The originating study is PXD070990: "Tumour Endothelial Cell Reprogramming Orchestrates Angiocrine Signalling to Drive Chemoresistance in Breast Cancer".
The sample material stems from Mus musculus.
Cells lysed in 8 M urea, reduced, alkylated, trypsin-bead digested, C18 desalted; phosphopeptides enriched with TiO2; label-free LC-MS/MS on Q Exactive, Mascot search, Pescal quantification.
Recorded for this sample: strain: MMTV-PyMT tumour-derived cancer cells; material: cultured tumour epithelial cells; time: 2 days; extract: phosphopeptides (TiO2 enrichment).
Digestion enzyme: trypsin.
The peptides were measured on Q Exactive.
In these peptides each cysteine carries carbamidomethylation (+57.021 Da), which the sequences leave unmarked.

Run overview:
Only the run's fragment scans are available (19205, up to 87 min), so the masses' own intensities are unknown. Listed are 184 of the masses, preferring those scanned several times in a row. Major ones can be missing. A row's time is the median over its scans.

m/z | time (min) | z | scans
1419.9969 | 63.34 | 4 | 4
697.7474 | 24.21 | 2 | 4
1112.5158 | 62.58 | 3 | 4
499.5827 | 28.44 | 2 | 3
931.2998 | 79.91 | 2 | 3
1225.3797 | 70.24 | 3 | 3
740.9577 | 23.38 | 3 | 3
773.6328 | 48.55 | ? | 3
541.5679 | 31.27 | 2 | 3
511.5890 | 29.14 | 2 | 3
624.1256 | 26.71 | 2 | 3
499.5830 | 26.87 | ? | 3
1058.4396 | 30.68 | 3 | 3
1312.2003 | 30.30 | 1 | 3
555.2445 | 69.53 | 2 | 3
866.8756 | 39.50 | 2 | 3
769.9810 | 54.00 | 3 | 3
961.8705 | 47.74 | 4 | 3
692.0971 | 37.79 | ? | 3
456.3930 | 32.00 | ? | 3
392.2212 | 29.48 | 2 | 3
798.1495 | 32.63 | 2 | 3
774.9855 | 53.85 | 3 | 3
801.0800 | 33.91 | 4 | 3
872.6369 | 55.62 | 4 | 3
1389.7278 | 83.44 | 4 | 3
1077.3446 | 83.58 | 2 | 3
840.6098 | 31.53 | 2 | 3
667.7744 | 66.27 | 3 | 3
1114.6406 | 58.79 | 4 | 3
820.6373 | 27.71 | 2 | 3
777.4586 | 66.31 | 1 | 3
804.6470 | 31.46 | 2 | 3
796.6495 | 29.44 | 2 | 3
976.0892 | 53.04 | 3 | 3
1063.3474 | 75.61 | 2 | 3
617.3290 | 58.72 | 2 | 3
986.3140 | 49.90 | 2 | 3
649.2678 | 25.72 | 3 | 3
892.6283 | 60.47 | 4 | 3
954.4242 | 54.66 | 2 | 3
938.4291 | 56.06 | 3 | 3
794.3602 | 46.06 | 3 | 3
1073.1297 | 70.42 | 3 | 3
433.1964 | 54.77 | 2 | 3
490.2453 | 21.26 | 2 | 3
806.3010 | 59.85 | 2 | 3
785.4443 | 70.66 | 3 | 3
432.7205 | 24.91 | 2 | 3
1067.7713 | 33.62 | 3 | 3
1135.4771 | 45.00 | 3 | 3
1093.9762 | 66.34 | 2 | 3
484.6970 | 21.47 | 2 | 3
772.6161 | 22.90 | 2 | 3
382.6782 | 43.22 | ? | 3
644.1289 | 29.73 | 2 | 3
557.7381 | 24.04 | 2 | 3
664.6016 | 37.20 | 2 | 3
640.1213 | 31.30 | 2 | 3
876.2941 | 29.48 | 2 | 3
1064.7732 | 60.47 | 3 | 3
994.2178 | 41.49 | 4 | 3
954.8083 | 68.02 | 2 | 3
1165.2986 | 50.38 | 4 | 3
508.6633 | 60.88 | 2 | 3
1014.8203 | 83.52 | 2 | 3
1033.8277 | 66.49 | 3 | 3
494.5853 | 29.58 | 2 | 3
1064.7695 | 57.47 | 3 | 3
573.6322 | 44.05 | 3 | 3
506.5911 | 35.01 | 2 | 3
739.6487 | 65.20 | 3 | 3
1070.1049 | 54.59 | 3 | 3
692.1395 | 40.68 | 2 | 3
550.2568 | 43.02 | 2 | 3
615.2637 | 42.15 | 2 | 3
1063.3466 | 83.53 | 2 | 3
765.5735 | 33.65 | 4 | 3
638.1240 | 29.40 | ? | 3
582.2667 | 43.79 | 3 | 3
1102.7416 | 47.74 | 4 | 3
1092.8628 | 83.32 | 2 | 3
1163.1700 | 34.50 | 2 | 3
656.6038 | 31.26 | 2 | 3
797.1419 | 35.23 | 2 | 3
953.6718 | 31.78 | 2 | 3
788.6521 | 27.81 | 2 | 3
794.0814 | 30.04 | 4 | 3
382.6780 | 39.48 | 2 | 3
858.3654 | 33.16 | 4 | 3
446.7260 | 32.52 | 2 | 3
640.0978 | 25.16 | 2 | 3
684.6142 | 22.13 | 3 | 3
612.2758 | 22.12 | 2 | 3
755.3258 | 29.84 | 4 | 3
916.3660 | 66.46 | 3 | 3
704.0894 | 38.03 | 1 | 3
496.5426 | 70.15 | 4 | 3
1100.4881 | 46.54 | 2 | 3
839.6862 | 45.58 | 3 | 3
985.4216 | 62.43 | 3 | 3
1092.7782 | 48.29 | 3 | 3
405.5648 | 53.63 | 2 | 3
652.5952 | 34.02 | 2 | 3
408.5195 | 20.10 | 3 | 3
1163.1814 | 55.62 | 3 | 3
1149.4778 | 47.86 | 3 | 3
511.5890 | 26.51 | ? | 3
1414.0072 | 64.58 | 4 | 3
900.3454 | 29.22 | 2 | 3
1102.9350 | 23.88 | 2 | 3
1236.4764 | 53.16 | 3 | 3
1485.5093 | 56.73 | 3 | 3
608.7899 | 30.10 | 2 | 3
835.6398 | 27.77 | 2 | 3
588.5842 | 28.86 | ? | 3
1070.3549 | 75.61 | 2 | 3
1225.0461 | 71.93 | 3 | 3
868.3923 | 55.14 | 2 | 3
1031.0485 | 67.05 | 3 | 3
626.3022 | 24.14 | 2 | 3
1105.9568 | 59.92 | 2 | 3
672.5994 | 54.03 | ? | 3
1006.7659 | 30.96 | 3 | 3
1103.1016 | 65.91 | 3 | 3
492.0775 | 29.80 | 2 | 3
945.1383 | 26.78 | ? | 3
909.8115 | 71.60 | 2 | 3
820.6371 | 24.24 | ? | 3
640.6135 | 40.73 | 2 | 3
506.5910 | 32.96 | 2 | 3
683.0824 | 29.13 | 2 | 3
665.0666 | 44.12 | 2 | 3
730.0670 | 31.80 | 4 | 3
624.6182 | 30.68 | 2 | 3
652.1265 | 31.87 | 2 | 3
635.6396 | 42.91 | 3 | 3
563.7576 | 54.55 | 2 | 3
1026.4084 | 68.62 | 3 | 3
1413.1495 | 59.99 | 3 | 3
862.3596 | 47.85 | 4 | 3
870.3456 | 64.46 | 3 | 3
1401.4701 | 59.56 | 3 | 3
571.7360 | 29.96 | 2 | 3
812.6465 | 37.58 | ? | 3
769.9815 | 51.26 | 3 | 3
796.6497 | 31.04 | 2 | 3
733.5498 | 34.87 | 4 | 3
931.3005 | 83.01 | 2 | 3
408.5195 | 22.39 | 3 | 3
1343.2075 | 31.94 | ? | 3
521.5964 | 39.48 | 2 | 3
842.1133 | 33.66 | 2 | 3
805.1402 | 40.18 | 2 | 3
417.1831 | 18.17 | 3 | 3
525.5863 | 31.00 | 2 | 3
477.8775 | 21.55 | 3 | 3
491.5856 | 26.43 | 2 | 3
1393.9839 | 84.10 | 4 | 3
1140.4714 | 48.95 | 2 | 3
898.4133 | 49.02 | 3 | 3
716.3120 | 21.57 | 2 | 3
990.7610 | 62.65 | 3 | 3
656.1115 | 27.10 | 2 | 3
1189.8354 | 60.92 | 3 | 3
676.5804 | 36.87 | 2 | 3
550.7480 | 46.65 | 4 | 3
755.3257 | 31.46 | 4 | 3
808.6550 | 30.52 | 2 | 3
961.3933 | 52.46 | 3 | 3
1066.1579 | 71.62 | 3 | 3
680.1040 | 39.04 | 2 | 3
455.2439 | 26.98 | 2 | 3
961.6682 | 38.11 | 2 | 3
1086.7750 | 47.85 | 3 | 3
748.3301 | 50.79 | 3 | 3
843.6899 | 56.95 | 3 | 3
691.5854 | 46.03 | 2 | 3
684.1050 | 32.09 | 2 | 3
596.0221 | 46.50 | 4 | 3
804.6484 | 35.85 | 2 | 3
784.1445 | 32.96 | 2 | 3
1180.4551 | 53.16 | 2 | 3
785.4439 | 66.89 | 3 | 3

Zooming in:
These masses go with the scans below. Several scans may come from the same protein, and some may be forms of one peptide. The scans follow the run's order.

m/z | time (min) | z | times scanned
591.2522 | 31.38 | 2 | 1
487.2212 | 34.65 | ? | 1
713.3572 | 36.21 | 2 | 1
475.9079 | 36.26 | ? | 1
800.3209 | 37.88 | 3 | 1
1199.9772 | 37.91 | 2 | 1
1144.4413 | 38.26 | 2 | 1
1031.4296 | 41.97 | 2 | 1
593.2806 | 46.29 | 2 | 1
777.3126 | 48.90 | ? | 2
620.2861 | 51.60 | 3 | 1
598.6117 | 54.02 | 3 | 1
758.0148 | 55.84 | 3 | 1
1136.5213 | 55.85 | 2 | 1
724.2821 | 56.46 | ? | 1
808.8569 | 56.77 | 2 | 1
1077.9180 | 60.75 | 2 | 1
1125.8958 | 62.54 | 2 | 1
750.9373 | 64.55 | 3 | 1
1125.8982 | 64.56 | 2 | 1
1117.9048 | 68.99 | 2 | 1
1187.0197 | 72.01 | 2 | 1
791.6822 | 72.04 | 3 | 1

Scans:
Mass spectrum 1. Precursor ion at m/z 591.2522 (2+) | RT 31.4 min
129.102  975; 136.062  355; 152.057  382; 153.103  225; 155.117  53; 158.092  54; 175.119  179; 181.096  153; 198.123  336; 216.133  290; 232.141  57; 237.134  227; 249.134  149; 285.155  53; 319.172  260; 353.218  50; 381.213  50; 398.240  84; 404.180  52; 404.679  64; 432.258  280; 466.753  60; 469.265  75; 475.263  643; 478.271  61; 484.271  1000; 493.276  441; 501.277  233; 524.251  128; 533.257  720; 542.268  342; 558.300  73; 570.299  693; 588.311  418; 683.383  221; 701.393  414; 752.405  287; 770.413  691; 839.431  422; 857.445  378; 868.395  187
Peaks accounted for: y1 +R (175.119), y2 +G (232.141), y3 +S (319.172), y4 +I (432.258), b2 +KS (216.133), y1-NH3 (158.092), y5-H3PO4 (501.277), y6-H3PO4 (588.311), y7-H3PO4 (701.393), y8-H3PO4 (868.395), b2-H2O (198.123), b3-H3PO4 (285.155), b4-H3PO4 (398.240), precursor-H3PO4++ (542.268)
First choice: KSS(+79.97)ISS(+79.97)ISGR - 0.90; alternatively KSS(+79.97)IS(+79.97)SISGR - 0.05

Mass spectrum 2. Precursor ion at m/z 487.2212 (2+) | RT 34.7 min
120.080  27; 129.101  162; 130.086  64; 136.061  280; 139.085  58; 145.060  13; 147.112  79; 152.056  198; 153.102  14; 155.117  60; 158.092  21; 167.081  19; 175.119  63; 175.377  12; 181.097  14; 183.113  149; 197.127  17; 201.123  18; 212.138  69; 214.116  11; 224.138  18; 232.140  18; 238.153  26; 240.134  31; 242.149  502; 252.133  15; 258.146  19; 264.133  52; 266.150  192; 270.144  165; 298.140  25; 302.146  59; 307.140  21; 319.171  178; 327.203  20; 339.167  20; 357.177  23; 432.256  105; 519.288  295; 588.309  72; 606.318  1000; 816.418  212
Relative to scan 1, this peptide measures about 208.06 Da lighter. The peaks in common include scan 1's y1, y2, y3 and y4.
Peaks accounted for: y1 +R (175.119), y2 +G (232.140), y3 +S (319.171), y4 +I (432.256), y5 +S (519.288), y6 +S (606.318), y1-NH3 (158.092), y3-NH3 (302.146), y6-H2O (588.309), b3-H3PO4 (270.144), b4-H3PO4 (357.177), internal SG (145.060), internal IS-H2O (183.113), internal IS (201.123), internal ISG-H2O (240.134), internal ISG (258.146)
First choice: SS(+79.97)ISSISGR - 0.65; alternatively S(+79.97)SISSISGR - 0.30

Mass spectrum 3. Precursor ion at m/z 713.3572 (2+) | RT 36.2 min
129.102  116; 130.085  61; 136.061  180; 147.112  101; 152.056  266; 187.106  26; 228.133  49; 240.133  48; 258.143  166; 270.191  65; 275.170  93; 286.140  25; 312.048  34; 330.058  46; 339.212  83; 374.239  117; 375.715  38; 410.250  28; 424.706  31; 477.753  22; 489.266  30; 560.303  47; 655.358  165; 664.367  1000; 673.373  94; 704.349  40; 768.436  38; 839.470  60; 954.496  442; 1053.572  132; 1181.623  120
Peaks accounted for: y1 +K (147.112), y2 +Q (275.170), y3 +V (374.239), y4 +D (489.266), y5 +A (560.303), b2 +RL (270.191), y1-H2O (129.102), y1-NH3 (130.085), y2-NH3 (258.143), b3-H3PO4 (339.212), b4-H3PO4 (410.250), b8-H3PO4 (768.436), b8-H2O++ (424.706), b9-H3PO4 (839.470), b10-H3PO4 (954.496), b10-H3PO4++ (477.753), b11-H3PO4 (1053.572), b12-H3PO4 (1181.623), precursor-H3PO4++ (664.367), precursor-H2O++ (704.349), internal VQ (228.133), internal VAD (286.140)
First choice: RLS(+79.97)AGTTVADVQK - 0.90; alternatively RLSAGT(+79.97)TVADVQK - 0.05

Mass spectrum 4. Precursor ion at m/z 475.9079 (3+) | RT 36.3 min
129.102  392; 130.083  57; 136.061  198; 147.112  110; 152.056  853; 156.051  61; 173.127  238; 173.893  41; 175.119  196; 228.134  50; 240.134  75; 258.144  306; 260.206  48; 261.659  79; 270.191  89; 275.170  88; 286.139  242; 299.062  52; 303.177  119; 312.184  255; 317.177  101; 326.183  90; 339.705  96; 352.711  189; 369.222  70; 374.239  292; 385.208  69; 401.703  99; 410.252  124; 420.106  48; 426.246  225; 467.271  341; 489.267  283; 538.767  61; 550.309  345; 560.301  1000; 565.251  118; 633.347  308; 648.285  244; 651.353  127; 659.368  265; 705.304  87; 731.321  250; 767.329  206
Same neutral mass as scan 3, at another charge and at about the same time. The peaks in common include scan 3's b2, y1, y2, y3, y4 and y5.
Peaks accounted for: y1 +K (147.112), y2 +Q (275.170), y3 +V (374.239), y4 +D (489.267), y5 +A (560.301), y6 +V (659.368), b2 +RL (270.191), b5 +S(+79.97)AG (565.251), y1-H2O (129.102), y2-NH3 (258.144), b4-H3PO4 (410.252), b5-H3PO4 (467.271), b6-H2O (648.285), internal VAD (286.139), internal VADV (385.208)
First choice: RLS(+79.97)AGTTVADVQK - 0.99

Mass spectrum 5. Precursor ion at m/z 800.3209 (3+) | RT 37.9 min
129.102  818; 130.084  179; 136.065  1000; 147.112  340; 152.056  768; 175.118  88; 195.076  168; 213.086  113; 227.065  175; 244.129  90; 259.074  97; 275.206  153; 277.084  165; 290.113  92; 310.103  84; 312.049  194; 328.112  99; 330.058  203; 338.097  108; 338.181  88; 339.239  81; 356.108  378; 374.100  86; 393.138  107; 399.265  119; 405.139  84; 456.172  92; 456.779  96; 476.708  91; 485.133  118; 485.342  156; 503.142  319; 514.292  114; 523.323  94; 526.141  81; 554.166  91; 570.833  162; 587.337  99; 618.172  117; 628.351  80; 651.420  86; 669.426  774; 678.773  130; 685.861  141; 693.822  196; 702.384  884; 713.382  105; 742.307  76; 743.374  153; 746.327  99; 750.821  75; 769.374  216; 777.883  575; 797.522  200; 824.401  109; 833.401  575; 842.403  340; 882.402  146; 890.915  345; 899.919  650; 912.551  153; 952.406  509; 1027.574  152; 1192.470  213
Peaks accounted for: y1 +K (147.112), y2 +K (275.206), y4 +PI (485.342), y6 +PS (669.426), y7 +K (797.522), y7++ (399.265), y8 +D (912.551), y8++ (456.779), y9 +D (1027.574), y9++ (514.292), y10++ +L (570.833), y11++ +D (628.351), y12++ +D (685.861), y13++ +D (743.374), b2 +(-17.03)-QD (227.065), b3 +E (356.108), b4 +M(+15.99) (503.142), b5 +D (618.172), y1-H2O (129.102), y1-NH3 (130.084), y6-H2O (651.420), y14-H3PO4++ (777.883), y15-H3PO4++ (842.403), y16-H3PO4++ (899.919), b3-H2O (338.097), b4-H2O (485.133), a3 (328.112), internal DK (244.129), internal EM(+15.99)-H2O (259.074), internal EM(+15.99) (277.084), internal PIK (339.239), internal PSPIK (523.323)
First choice: (-17.03)-QDEM(+15.99)DES(+79.97)DDDLDDKPSPIKK - 0.99

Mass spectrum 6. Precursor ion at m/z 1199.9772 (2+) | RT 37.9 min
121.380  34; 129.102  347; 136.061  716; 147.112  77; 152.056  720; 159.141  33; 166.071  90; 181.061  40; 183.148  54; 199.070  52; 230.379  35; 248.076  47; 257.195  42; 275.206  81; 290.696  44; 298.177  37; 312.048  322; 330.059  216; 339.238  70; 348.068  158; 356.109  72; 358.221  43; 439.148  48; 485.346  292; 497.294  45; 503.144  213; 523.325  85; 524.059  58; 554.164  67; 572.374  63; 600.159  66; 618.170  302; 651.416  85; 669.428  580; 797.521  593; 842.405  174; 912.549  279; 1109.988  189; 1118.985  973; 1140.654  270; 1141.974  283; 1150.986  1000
The same neutral mass as scan 5, at another charge and at about the same time. The peaks in common include that scan's b4, b5, y1, y2, y4, y6, y7 and y8.
Peaks accounted for: y1 +K (147.112), y2 +K (275.206), y4 +PI (485.346), y5 +S (572.374), y6 +P (669.428), y7 +K (797.521), y8 +D (912.549), y10 +LD (1140.654), b3 +(-17.03)-QDE (356.109), b4 +M(+15.99) (503.144), b5 +D (618.170), y1-H2O (129.102), y2-H2O (257.195), y6-H2O (651.416), y15-H3PO4++ (842.405), b4-CH4SO (439.148), b5-H2O (600.159), a2 (199.070), precursor-H3PO4++ (1150.986), internal SPI (298.177), internal PIK (339.238), internal PSPIK (523.325)
First choice: (-17.03)-QDEM(+15.99)DES(+79.97)DDDLDDKPSPIKK - 0.99

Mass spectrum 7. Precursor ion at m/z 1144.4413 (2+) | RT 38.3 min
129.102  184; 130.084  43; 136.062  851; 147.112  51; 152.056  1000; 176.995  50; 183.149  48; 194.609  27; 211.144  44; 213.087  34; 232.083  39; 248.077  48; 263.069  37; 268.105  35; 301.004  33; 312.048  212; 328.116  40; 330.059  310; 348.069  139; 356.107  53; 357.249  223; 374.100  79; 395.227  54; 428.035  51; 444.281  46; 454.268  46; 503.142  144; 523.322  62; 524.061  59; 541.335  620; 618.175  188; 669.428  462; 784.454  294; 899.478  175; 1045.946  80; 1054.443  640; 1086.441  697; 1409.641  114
Peaks accounted for: y1 +K (147.112), y3 +PI (357.249), y4 +S (444.281), y5 +P (541.335), y6 +K (669.428), y7 +D (784.454), y8 +D (899.478), y1-H2O (129.102), y1-NH3 (130.084), y5-H2O (523.322), b3-NH3 (356.107), b4-NH3 (503.142), b5-NH3 (618.175), internal PSPI (395.227)
First choice: QDEM(+15.99)DES(+79.97)DDDLDDKPSPIK - 0.90

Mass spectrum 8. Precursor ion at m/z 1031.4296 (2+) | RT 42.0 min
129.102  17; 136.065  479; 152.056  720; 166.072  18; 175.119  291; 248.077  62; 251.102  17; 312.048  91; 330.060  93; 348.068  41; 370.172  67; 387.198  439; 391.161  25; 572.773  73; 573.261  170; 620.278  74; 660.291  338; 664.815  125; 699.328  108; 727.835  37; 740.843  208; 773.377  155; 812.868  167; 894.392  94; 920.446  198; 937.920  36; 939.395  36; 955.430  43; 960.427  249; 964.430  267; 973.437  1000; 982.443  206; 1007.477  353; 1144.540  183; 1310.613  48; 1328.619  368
Peaks accounted for: y1 +R (175.119), y3 +PD (387.198), y5 +GE (573.261), y6 +S (660.291), y7 +I (773.377), y8 +F (920.446), y9 +S (1007.477), y10 +H (1144.540), y10++ (572.773), y12 +PS (1328.619), y12++ (664.815), y3-NH3 (370.172), y12-H2O (1310.613), y13-H3PO4++ (699.328), b4-H2O (391.161), precursor-H3PO4++ (982.443), internal SY (251.102)
First choice: ASYSGTS(+79.97)PSHSFISGEPDR - 0.95

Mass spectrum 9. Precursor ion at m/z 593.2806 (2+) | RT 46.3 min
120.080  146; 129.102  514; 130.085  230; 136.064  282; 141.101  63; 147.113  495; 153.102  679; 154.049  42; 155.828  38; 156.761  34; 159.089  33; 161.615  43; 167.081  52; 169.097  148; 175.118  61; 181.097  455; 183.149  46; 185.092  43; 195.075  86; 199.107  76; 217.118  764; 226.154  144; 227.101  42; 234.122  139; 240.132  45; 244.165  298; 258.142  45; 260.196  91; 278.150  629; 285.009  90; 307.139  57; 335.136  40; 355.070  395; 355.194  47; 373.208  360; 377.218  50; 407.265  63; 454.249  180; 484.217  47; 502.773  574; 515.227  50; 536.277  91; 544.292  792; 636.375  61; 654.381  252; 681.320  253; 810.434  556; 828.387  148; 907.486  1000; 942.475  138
Peaks accounted for: y1 +K (147.113), y2 +L (260.196), y3 +F (407.265), y6 +SAA (636.375), y8 +SS (810.434), y9 +P (907.486), y9++ (454.249), y10++ +P (502.773), y1-H2O (129.102), y1-NH3 (130.085), b2-H3PO4 (181.097), b3-H3PO4 (278.150), b8-H3PO4 (681.320), b9-H3PO4 (828.387), precursor-H3PO4++ (544.292), internal PS-H2O (167.081), internal PS (185.092), F immonium (120.080)
First choice: T(+79.97)PPSSSAAFLK - 0.99

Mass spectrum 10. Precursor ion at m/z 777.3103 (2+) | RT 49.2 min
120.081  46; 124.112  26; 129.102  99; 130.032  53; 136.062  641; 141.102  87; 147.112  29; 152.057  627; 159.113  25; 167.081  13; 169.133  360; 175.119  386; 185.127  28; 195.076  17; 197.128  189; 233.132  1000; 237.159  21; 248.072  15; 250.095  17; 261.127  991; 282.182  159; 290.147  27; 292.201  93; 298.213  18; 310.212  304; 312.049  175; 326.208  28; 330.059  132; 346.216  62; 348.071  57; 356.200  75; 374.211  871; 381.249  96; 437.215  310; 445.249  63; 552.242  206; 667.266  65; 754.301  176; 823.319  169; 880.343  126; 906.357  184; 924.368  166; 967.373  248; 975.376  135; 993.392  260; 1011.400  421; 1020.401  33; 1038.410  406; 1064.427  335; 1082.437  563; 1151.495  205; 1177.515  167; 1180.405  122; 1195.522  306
Peaks accounted for: y1 +R (175.119), y2 +D (290.147), y3 +F (437.215), y4 +D (552.242), y5 +D (667.266), y6 +S (754.301), y10 (1180.405), b2 +M(+15.99)L (261.127), b3 +L (374.211), b4 +A (445.249), y7-H3PO4 (823.319), y8-H3PO4 (924.368), y9-H3PO4 (1011.400), y10-H3PO4 (1082.437), y11-H3PO4 (1195.522), b2-CH4SO (197.128), b3-CH4SO (310.212), b3-H2O (356.200), b4-CH4SO (381.249), a2 (233.132), a3 (346.216), internal LA (185.127), internal LLA (298.213), F immonium (120.081)
First choice: M(+15.99)LLASTS(+79.97)SDDFDR - 0.85; alternatively M(+15.99)LLAST(+79.97)SSDDFDR - 0.10

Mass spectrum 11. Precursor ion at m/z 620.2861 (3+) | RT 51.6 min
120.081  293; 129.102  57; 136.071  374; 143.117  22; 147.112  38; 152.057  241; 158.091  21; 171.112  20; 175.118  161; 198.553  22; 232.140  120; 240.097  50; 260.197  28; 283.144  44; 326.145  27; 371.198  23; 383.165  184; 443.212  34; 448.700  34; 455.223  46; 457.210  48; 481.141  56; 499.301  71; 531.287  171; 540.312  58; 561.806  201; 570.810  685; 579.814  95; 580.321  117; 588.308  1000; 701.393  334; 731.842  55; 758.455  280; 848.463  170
Peaks accounted for: y1 +R (175.118), y2 +G (232.140), y5 +GLE (531.287), y6 +G (588.308), y7 +L (701.393), y8 +F (848.463), y1-NH3 (158.091), b6-H3PO4++ (326.145), b8-H3PO4++ (457.210), internal LG-CO (143.117), internal LG (171.112), F immonium (120.081)
First choice: NKSHDS(+79.97)VYFLGGLEGR - 0.60; alternatively NKS(+79.97)HDSVYFLGGLEGR - 0.30

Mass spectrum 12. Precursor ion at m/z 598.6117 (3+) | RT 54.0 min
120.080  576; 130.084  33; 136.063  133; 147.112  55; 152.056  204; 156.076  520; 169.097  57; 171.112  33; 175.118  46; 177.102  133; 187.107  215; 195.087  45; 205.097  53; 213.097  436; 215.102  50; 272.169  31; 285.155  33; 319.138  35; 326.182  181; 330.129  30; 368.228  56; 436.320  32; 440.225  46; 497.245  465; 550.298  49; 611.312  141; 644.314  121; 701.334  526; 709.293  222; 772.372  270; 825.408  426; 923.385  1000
Peaks accounted for: y1 +H (156.076), y2 +G (213.097), y3 +L (326.182), y4 +N (440.225), y5 +G (497.245), y6 +F (644.314), y7 +G (701.334), y8 +A (772.372), b6 (709.293), b8 +VD (923.385), y2-H2O (195.087), b2-NH3 (169.097), b4-H3PO4 (368.228), b6-H3PO4 (611.312), b8-H3PO4 (825.408), internal VA (171.112), internal GF-CO (177.102), internal DV-CO (187.107), internal GF (205.097), internal DV (215.102), internal GNL (285.155), internal FGN (319.138), internal DVD (330.129), F immonium (120.080)
First choice: KGS(+79.97)LQDVDVAGFGNLGH - 0.99

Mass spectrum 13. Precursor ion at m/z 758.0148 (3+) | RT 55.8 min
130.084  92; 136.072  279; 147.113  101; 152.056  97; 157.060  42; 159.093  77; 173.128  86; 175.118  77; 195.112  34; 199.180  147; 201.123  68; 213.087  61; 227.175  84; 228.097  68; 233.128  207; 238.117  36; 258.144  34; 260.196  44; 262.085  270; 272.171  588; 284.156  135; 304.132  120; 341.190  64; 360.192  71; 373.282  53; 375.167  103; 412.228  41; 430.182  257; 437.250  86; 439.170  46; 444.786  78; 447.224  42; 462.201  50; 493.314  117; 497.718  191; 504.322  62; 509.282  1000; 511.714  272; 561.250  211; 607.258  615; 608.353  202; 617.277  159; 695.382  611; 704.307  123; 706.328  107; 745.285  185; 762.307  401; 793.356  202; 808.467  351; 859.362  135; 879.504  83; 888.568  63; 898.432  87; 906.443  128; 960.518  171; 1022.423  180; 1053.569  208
Peaks accounted for: y1 +R (175.118), y2 +P (272.171), y3 +S(+79.97) (439.170), y5 +PA (607.258), y5++ (304.132), y6 +V (706.328), y7 +S (793.356), y8 +L (906.443), b2 +TC (262.085), b3 +L (375.167), b4 +S (462.201), b7 +EGN (762.307), b8 +P (859.362), b9 +Y (1022.423), y3-H3PO4 (341.190), y4-H3PO4 (412.228), y5-H3PO4 (509.282), y6-H3PO4 (608.353), y7-H3PO4 (695.382), y8-H3PO4 (808.467), y9-H3PO4 (879.504), y11-H3PO4 (1053.569), b7-NH3 (745.285), internal LS-CO (173.128), internal LS (201.123), internal PYV (360.192), internal PYVS (447.224)
First choice: TCLSEGNPYVSSALSVPAS(+79.97)PR - 0.99

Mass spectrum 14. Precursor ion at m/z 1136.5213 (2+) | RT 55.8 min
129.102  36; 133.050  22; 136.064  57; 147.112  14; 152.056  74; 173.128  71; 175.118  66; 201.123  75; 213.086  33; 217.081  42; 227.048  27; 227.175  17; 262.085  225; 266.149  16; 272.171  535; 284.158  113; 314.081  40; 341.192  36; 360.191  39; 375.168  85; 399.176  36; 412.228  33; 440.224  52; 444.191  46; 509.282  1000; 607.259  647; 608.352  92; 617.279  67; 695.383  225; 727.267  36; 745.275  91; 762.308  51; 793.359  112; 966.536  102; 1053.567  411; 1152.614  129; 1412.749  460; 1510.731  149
Same neutral mass as scan 13, in a different charge state and at about the same time. Recurring here: scan 13's b2, b3, b7, y1, y2, y5 and y7.
Peaks accounted for: y1 +R (175.118), y2 +P (272.171), y5 +PAS(+79.97) (607.259), y7 +SV (793.359), y14 (1510.731), b2 +TC (262.085), b3 +L (375.168), b7 (762.308), y3-H3PO4 (341.192), y4-H3PO4 (412.228), y5-H3PO4 (509.282), y6-H3PO4 (608.352), y7-H3PO4 (695.383), y10-H3PO4 (966.536), y11-H3PO4 (1053.567), y14-H3PO4 (1412.749), b4-H2O (444.191), b7-NH3 (745.275), internal LS-CO (173.128), internal LS (201.123), internal SE (217.081), internal SVP-H2O (266.149), internal SVP (284.158), internal PYV (360.191)
First choice: TCLSEGNPYVSSALSVPAS(+79.97)PR - 0.99

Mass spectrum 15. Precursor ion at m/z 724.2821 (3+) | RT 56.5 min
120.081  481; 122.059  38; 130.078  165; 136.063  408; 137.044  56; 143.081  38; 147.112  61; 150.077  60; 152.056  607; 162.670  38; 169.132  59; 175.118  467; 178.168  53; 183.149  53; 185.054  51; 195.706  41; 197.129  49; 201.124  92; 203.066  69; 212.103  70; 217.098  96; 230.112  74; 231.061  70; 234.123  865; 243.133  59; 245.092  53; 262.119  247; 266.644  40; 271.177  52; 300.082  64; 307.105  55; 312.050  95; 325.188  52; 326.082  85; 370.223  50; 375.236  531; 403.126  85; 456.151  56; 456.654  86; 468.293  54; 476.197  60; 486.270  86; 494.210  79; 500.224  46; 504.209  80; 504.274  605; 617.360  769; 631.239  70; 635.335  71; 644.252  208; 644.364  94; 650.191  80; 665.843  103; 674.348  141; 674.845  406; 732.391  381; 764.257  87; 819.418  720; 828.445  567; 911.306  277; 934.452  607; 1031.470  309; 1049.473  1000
Peaks accounted for: y1 +R (175.118), y3 +SL (375.236), y4 +E (504.274), y5 +L (617.360), y6 +D (732.391), y7 +S (819.418), y8 +D (934.452), y9 +D (1049.473), b2 +NF (262.119), y2-NH3 (271.177), y4-H2O (486.270), y9-H2O (1031.470), b2-NH3 (245.092), b8-H3PO4 (911.306), a2 (234.123), internal DS-H2O (185.054), internal SL (201.124), internal DS (203.066), internal DD (231.061), internal EL (243.133), F immonium (120.081)
First choice: NFS(+79.97)CGSM(+15.99)ELDDSDLESLR - 0.55; alternatively NFSCGS(+79.97)M(+15.99)ELDDSDLESLR - 0.45

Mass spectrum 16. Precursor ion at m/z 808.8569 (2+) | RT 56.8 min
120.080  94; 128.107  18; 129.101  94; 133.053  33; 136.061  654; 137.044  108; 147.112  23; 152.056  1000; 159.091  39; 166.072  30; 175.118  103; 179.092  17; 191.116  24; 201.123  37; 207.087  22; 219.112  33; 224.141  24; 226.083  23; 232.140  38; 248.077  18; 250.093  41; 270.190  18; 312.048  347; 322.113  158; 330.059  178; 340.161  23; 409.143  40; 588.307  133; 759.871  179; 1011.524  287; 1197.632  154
Peaks accounted for: y1 +R (175.118), y2 +G (232.140), y6 (588.307), y9 +YFL (1011.524), y11 +SV (1197.632), b2-H3PO4 (207.087), b3-H3PO4 (322.113), b4-H3PO4 (409.143), precursor-H3PO4++ (759.871), F immonium (120.080)
First choice: S(+79.97)HDSVYFLGGLEGR - 0.95

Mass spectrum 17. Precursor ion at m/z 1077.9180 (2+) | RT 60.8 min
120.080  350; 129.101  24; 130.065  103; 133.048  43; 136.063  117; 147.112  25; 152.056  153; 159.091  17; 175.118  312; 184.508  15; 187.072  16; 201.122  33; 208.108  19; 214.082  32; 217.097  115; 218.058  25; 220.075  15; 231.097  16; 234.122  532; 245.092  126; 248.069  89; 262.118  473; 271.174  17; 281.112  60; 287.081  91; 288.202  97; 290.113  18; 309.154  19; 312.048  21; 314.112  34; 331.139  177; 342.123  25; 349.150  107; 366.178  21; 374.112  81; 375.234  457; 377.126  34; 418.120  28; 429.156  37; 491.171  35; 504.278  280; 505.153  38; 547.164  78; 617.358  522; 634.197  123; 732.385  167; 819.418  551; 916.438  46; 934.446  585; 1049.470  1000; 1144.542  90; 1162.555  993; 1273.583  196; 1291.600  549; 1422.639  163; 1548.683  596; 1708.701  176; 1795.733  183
Peaks accounted for: y1 +R (175.118), y2 +L (288.202), y3 +S (375.234), y4 +E (504.278), y5 +L (617.358), y6 +D (732.385), y7 +S (819.418), y8 +D (934.446), y9 +D (1049.470), y10 +L (1162.555), y11 +E (1291.600), y12 +M (1422.639), b2 +NF (262.118), b3 +S (349.150), y2-NH3 (271.174), y8-H2O (916.438), y10-H2O (1144.542), y11-H2O (1273.583), y14-H3PO4 (1548.683), y15-H3PO4 (1708.701), y16-H3PO4 (1795.733), b2-NH3 (245.092), b3-H2O (331.139), b4-H2O (491.171), a2 (234.122), internal SL (201.122), internal CG (218.058), internal SC-CO (220.075), internal SC (248.069), F immonium (120.080)
First choice: NFSCGS(+79.97)MELDDSDLESLR - 0.99

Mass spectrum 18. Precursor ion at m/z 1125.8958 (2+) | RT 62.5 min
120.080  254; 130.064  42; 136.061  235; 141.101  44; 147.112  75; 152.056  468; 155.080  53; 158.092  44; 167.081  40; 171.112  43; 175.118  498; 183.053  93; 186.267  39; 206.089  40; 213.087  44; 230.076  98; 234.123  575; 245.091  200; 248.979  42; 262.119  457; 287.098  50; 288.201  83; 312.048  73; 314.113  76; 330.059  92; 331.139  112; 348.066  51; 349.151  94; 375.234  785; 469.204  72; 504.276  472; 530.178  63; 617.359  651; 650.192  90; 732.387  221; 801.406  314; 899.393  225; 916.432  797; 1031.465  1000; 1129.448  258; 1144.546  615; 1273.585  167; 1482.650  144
Relative to scan 17, this peptide measures about 95.96 Da heavier. Shared peaks include scan 17's b2, b3, y1, y2, y3, y4, y5 and y6.
Peaks accounted for: y1 +R (175.118), y2 +L (288.201), y3 +S (375.234), y4 +E (504.276), y5 +L (617.359), y6 +D (732.387), y7 +S(+79.97) (899.393), y9 +DD (1129.448), b2 +NF (262.119), b3 +S (349.151), y1-NH3 (158.092), y7-H3PO4 (801.406), y8-H3PO4 (916.432), y9-H3PO4 (1031.465), y10-H3PO4 (1144.546), y11-H3PO4 (1273.585), b2-NH3 (245.091), b3-H2O (331.139), a2 (234.123), F immonium (120.080)
First choice: NFSCGS(+79.97)M(+15.99)ELDDS(+79.97)DLESLR - 0.75; alternatively NFS(+79.97)CGSM(+15.99)ELDDS(+79.97)DLESLR - 0.10

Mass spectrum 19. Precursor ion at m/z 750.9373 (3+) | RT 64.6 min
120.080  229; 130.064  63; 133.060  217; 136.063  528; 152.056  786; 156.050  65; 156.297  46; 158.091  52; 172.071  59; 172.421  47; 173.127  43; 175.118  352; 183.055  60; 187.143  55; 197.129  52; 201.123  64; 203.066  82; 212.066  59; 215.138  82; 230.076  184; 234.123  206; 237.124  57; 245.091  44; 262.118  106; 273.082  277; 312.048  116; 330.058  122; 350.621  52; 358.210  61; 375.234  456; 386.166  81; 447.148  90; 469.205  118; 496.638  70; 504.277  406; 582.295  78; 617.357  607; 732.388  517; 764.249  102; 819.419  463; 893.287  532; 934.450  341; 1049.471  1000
Against scan 17, this peptide measures about 95.97 Da heavier. The peaks in common include scan 17's y1, y3, y4, y5, y6, y7, y8 and y9.
Peaks accounted for: y1 +R (175.118), y3 +SL (375.234), y4 +E (504.277), y5 +L (617.357), y6 +D (732.388), y7 +S (819.419), y8 +D (934.450), y9 +D (1049.471), b2 +NF (262.118), y1-NH3 (158.091), y3-NH3 (358.210), b2-NH3 (245.091), a2 (234.123), internal SL-CO (173.127), internal SL (201.123), internal DS (203.066), F immonium (120.080)
First choice: NFS(+79.97)CGS(+79.97)M(+15.99)ELDDSDLESLR - 0.99

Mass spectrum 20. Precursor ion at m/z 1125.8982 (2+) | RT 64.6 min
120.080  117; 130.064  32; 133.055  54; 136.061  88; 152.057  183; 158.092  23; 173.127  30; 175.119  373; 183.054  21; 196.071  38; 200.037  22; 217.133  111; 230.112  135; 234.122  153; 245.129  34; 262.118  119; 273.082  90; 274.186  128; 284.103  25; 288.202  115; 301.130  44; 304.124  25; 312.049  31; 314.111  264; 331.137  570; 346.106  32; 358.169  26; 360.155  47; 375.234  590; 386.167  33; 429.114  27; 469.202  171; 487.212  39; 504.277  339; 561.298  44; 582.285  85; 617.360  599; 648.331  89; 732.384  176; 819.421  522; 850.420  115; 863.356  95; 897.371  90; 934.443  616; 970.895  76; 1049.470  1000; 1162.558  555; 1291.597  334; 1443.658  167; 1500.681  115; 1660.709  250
The same neutral mass as scan 19, in a different charge state and at about the same time. Recurring here: that scan's y1, y3, y4, y5, y6, y7, y8 and y9.
Peaks accounted for: y1 +R (175.119), y2 +L (288.202), y3 +S (375.234), y4 +E (504.277), y5 +L (617.360), y6 +D (732.384), y7 +S (819.421), y8 +D (934.443), y9 +D (1049.470), y10 +L (1162.558), y11 +E (1291.597), b2 +NF (262.118), b3 +S(+79.97) (429.114), y1-NH3 (158.092), b3-H3PO4 (331.137), a2 (234.122), F immonium (120.080)
First choice: NFS(+79.97)CGS(+79.97)M(+15.99)ELDDSDLESLR - 0.99

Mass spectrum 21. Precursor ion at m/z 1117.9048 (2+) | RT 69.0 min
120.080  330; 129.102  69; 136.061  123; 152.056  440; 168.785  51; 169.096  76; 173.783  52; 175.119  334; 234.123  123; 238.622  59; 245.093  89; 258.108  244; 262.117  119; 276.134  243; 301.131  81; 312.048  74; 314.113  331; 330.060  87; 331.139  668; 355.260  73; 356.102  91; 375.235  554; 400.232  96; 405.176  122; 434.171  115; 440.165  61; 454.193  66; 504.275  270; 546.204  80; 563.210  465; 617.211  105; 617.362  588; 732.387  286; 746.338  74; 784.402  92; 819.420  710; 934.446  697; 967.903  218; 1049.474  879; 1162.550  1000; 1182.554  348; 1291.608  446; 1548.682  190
Relative to scan 17, the neutral mass is about 79.97 Da heavier. Recurring here: scan 17's y4, y5, y6, y7, y8, y9, y10 and y11.
Peaks accounted for: y1 +R (175.119), y3 +SL (375.235), y4 +E (504.275), y5 +L (617.362), y6 +D (732.387), y7 +S (819.420), y8 +D (934.446), y9 +D (1049.474), y10 +L (1162.550), y11 +E (1291.608), b2 +NF (262.117), y13-H3PO4++ (746.338), y14-H3PO4 (1548.682), b2-NH3 (245.093), b3-H3PO4 (331.139), a2 (234.123), F immonium (120.080)
First choice: NFS(+79.97)CGS(+79.97)MELDDSDLESLR - 0.99

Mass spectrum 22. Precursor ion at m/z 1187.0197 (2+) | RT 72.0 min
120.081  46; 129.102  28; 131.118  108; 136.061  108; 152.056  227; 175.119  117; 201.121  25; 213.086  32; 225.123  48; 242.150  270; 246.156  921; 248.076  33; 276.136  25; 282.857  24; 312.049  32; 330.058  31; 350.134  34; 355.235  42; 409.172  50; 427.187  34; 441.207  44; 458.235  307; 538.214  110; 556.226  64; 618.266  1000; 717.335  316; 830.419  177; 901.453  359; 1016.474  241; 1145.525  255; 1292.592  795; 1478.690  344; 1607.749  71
Peaks accounted for: y1 +R (175.119), y2 +A (246.156), y4 +PD (458.235), y5 +C (618.266), y6 +V (717.335), y7 +L (830.419), y8 +A (901.453), y9 +D (1016.474), y10 +E (1145.525), y11 +F (1292.592), y13 +SV (1478.690), y14 +E (1607.749), b2 +LQ (242.150), b3 +L (355.235), y4-NH3 (441.207), b2-NH3 (225.123), internal PD (213.086), F immonium (120.081)
First choice: LQLS(+79.97)DEESVFEDALVCPDAR - 0.99

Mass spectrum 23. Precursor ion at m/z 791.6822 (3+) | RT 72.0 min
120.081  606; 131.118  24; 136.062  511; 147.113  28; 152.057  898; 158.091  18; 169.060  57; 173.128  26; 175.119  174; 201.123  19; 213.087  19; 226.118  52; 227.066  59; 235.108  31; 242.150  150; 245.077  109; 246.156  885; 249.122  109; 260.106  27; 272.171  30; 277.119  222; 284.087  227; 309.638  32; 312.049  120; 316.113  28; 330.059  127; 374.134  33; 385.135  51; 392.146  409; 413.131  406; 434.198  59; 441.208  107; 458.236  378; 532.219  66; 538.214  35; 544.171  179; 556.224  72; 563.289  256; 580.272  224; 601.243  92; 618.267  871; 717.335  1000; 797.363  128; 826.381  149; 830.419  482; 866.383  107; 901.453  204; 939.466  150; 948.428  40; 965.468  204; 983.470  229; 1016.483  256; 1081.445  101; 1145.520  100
The same neutral mass as scan 22, in a different charge state and at about the same time. Shared peaks include that scan's y2, y4, y5, y6, y7, y8, y9 and y10.
Peaks accounted for: y1 +R (175.119), y2 +A (246.156), y4 +PD (458.236), y5 +C (618.267), y5++ (309.638), y6 +V (717.335), y7 +L (830.419), y8 +A (901.453), y9 +D (1016.483), y10 +E (1145.520), b2 +LQ (242.150), b9 (1081.445), y1-NH3 (158.091), y4-NH3 (441.208), y5-NH3 (601.243), b7-H3PO4 (797.363), b9-H3PO4 (983.470), internal PD (213.087), internal DE-H2O (227.066), internal DE (245.077), internal FE-CO (249.122), internal VC (260.106), internal FE (277.119), internal EDA (316.113), internal FED-H2O (374.134), internal FED (392.146), F immonium (120.081)
First choice: LQLS(+79.97)DEESVFEDALVCPDAR - 0.75; alternatively LQLSDEES(+79.97)VFEDALVCPDAR - 0.20

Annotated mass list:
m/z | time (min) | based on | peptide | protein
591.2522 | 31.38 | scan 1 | KSS(+79.97)ISS(+79.97)ISGR (site uncertain) | Phldb2
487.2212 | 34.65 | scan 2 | SS(+79.97)ISSISGR (site uncertain) | Phldb2
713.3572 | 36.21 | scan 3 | RLS(+79.97)AGTTVADVQK (site uncertain) | Phldb2
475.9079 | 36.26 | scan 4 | RLS(+79.97)AGTTVADVQK | Phldb2
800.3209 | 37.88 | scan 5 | (-17.03)-QDEM(+15.99)DES(+79.97)DDDLDDKPSPIKK | Asap1
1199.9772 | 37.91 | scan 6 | (-17.03)-QDEM(+15.99)DES(+79.97)DDDLDDKPSPIKK | Asap1
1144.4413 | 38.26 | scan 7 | QDEM(+15.99)DES(+79.97)DDDLDDKPSPIK | Asap1
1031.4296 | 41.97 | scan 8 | ASYSGTS(+79.97)PSHSFISGEPDR | Phldb2
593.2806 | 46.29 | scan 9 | T(+79.97)PPSSSAAFLK | Phldb2
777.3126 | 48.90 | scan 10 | M(+15.99)LLASTS(+79.97)SDDFDR (site uncertain) | Phldb2
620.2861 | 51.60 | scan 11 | NKSHDS(+79.97)VYFLGGLEGR (site uncertain) | Phldb2
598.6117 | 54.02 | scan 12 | KGS(+79.97)LQDVDVAGFGNLGH | Phldb2
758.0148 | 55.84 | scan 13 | TCLSEGNPYVSSALSVPAS(+79.97)PR | Phldb2
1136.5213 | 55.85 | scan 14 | TCLSEGNPYVSSALSVPAS(+79.97)PR | Phldb2
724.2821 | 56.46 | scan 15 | NFS(+79.97)CGSM(+15.99)ELDDSDLESLR (site uncertain) | Phldb2
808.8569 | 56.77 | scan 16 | S(+79.97)HDSVYFLGGLEGR | Phldb2
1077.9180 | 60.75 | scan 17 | NFSCGS(+79.97)MELDDSDLESLR | Phldb2
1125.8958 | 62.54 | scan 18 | NFSCGS(+79.97)M(+15.99)ELDDS(+79.97)DLESLR (site uncertain) | Phldb2
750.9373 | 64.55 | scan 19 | NFS(+79.97)CGS(+79.97)M(+15.99)ELDDSDLESLR | Phldb2
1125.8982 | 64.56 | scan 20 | NFS(+79.97)CGS(+79.97)M(+15.99)ELDDSDLESLR | Phldb2
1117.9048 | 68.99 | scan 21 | NFS(+79.97)CGS(+79.97)MELDDSDLESLR | Phldb2
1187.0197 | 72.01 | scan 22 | LQLS(+79.97)DEESVFEDALVCPDAR | Phldb2
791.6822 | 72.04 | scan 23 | LQLS(+79.97)DEESVFEDALVCPDAR (site uncertain) | Phldb2

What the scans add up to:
- Scans 1, 2, 3, 4, 8, 9, 10, 11, 12, 13, 14, 15, 16, 17, 18, 19, 20, 21, 22 and 23: 12 peptides of Pleckstrin homology-like domain family B member 2 (Phldb2, Q8K1N2). These scans cover residues 154-169, 315-335, 340-371, 378-395, 409-418, 463-475, 483-502, 508-524 and 546-556 of its 1249 residues.
- Scans 5, 6 and 7: 2 peptides of Arf-GAP with SH3 domain, ANK repeat and PH domain-containing protein 1 (Asap1, Q9QWY8). These scans cover residues 726-745 of its 1147 residues.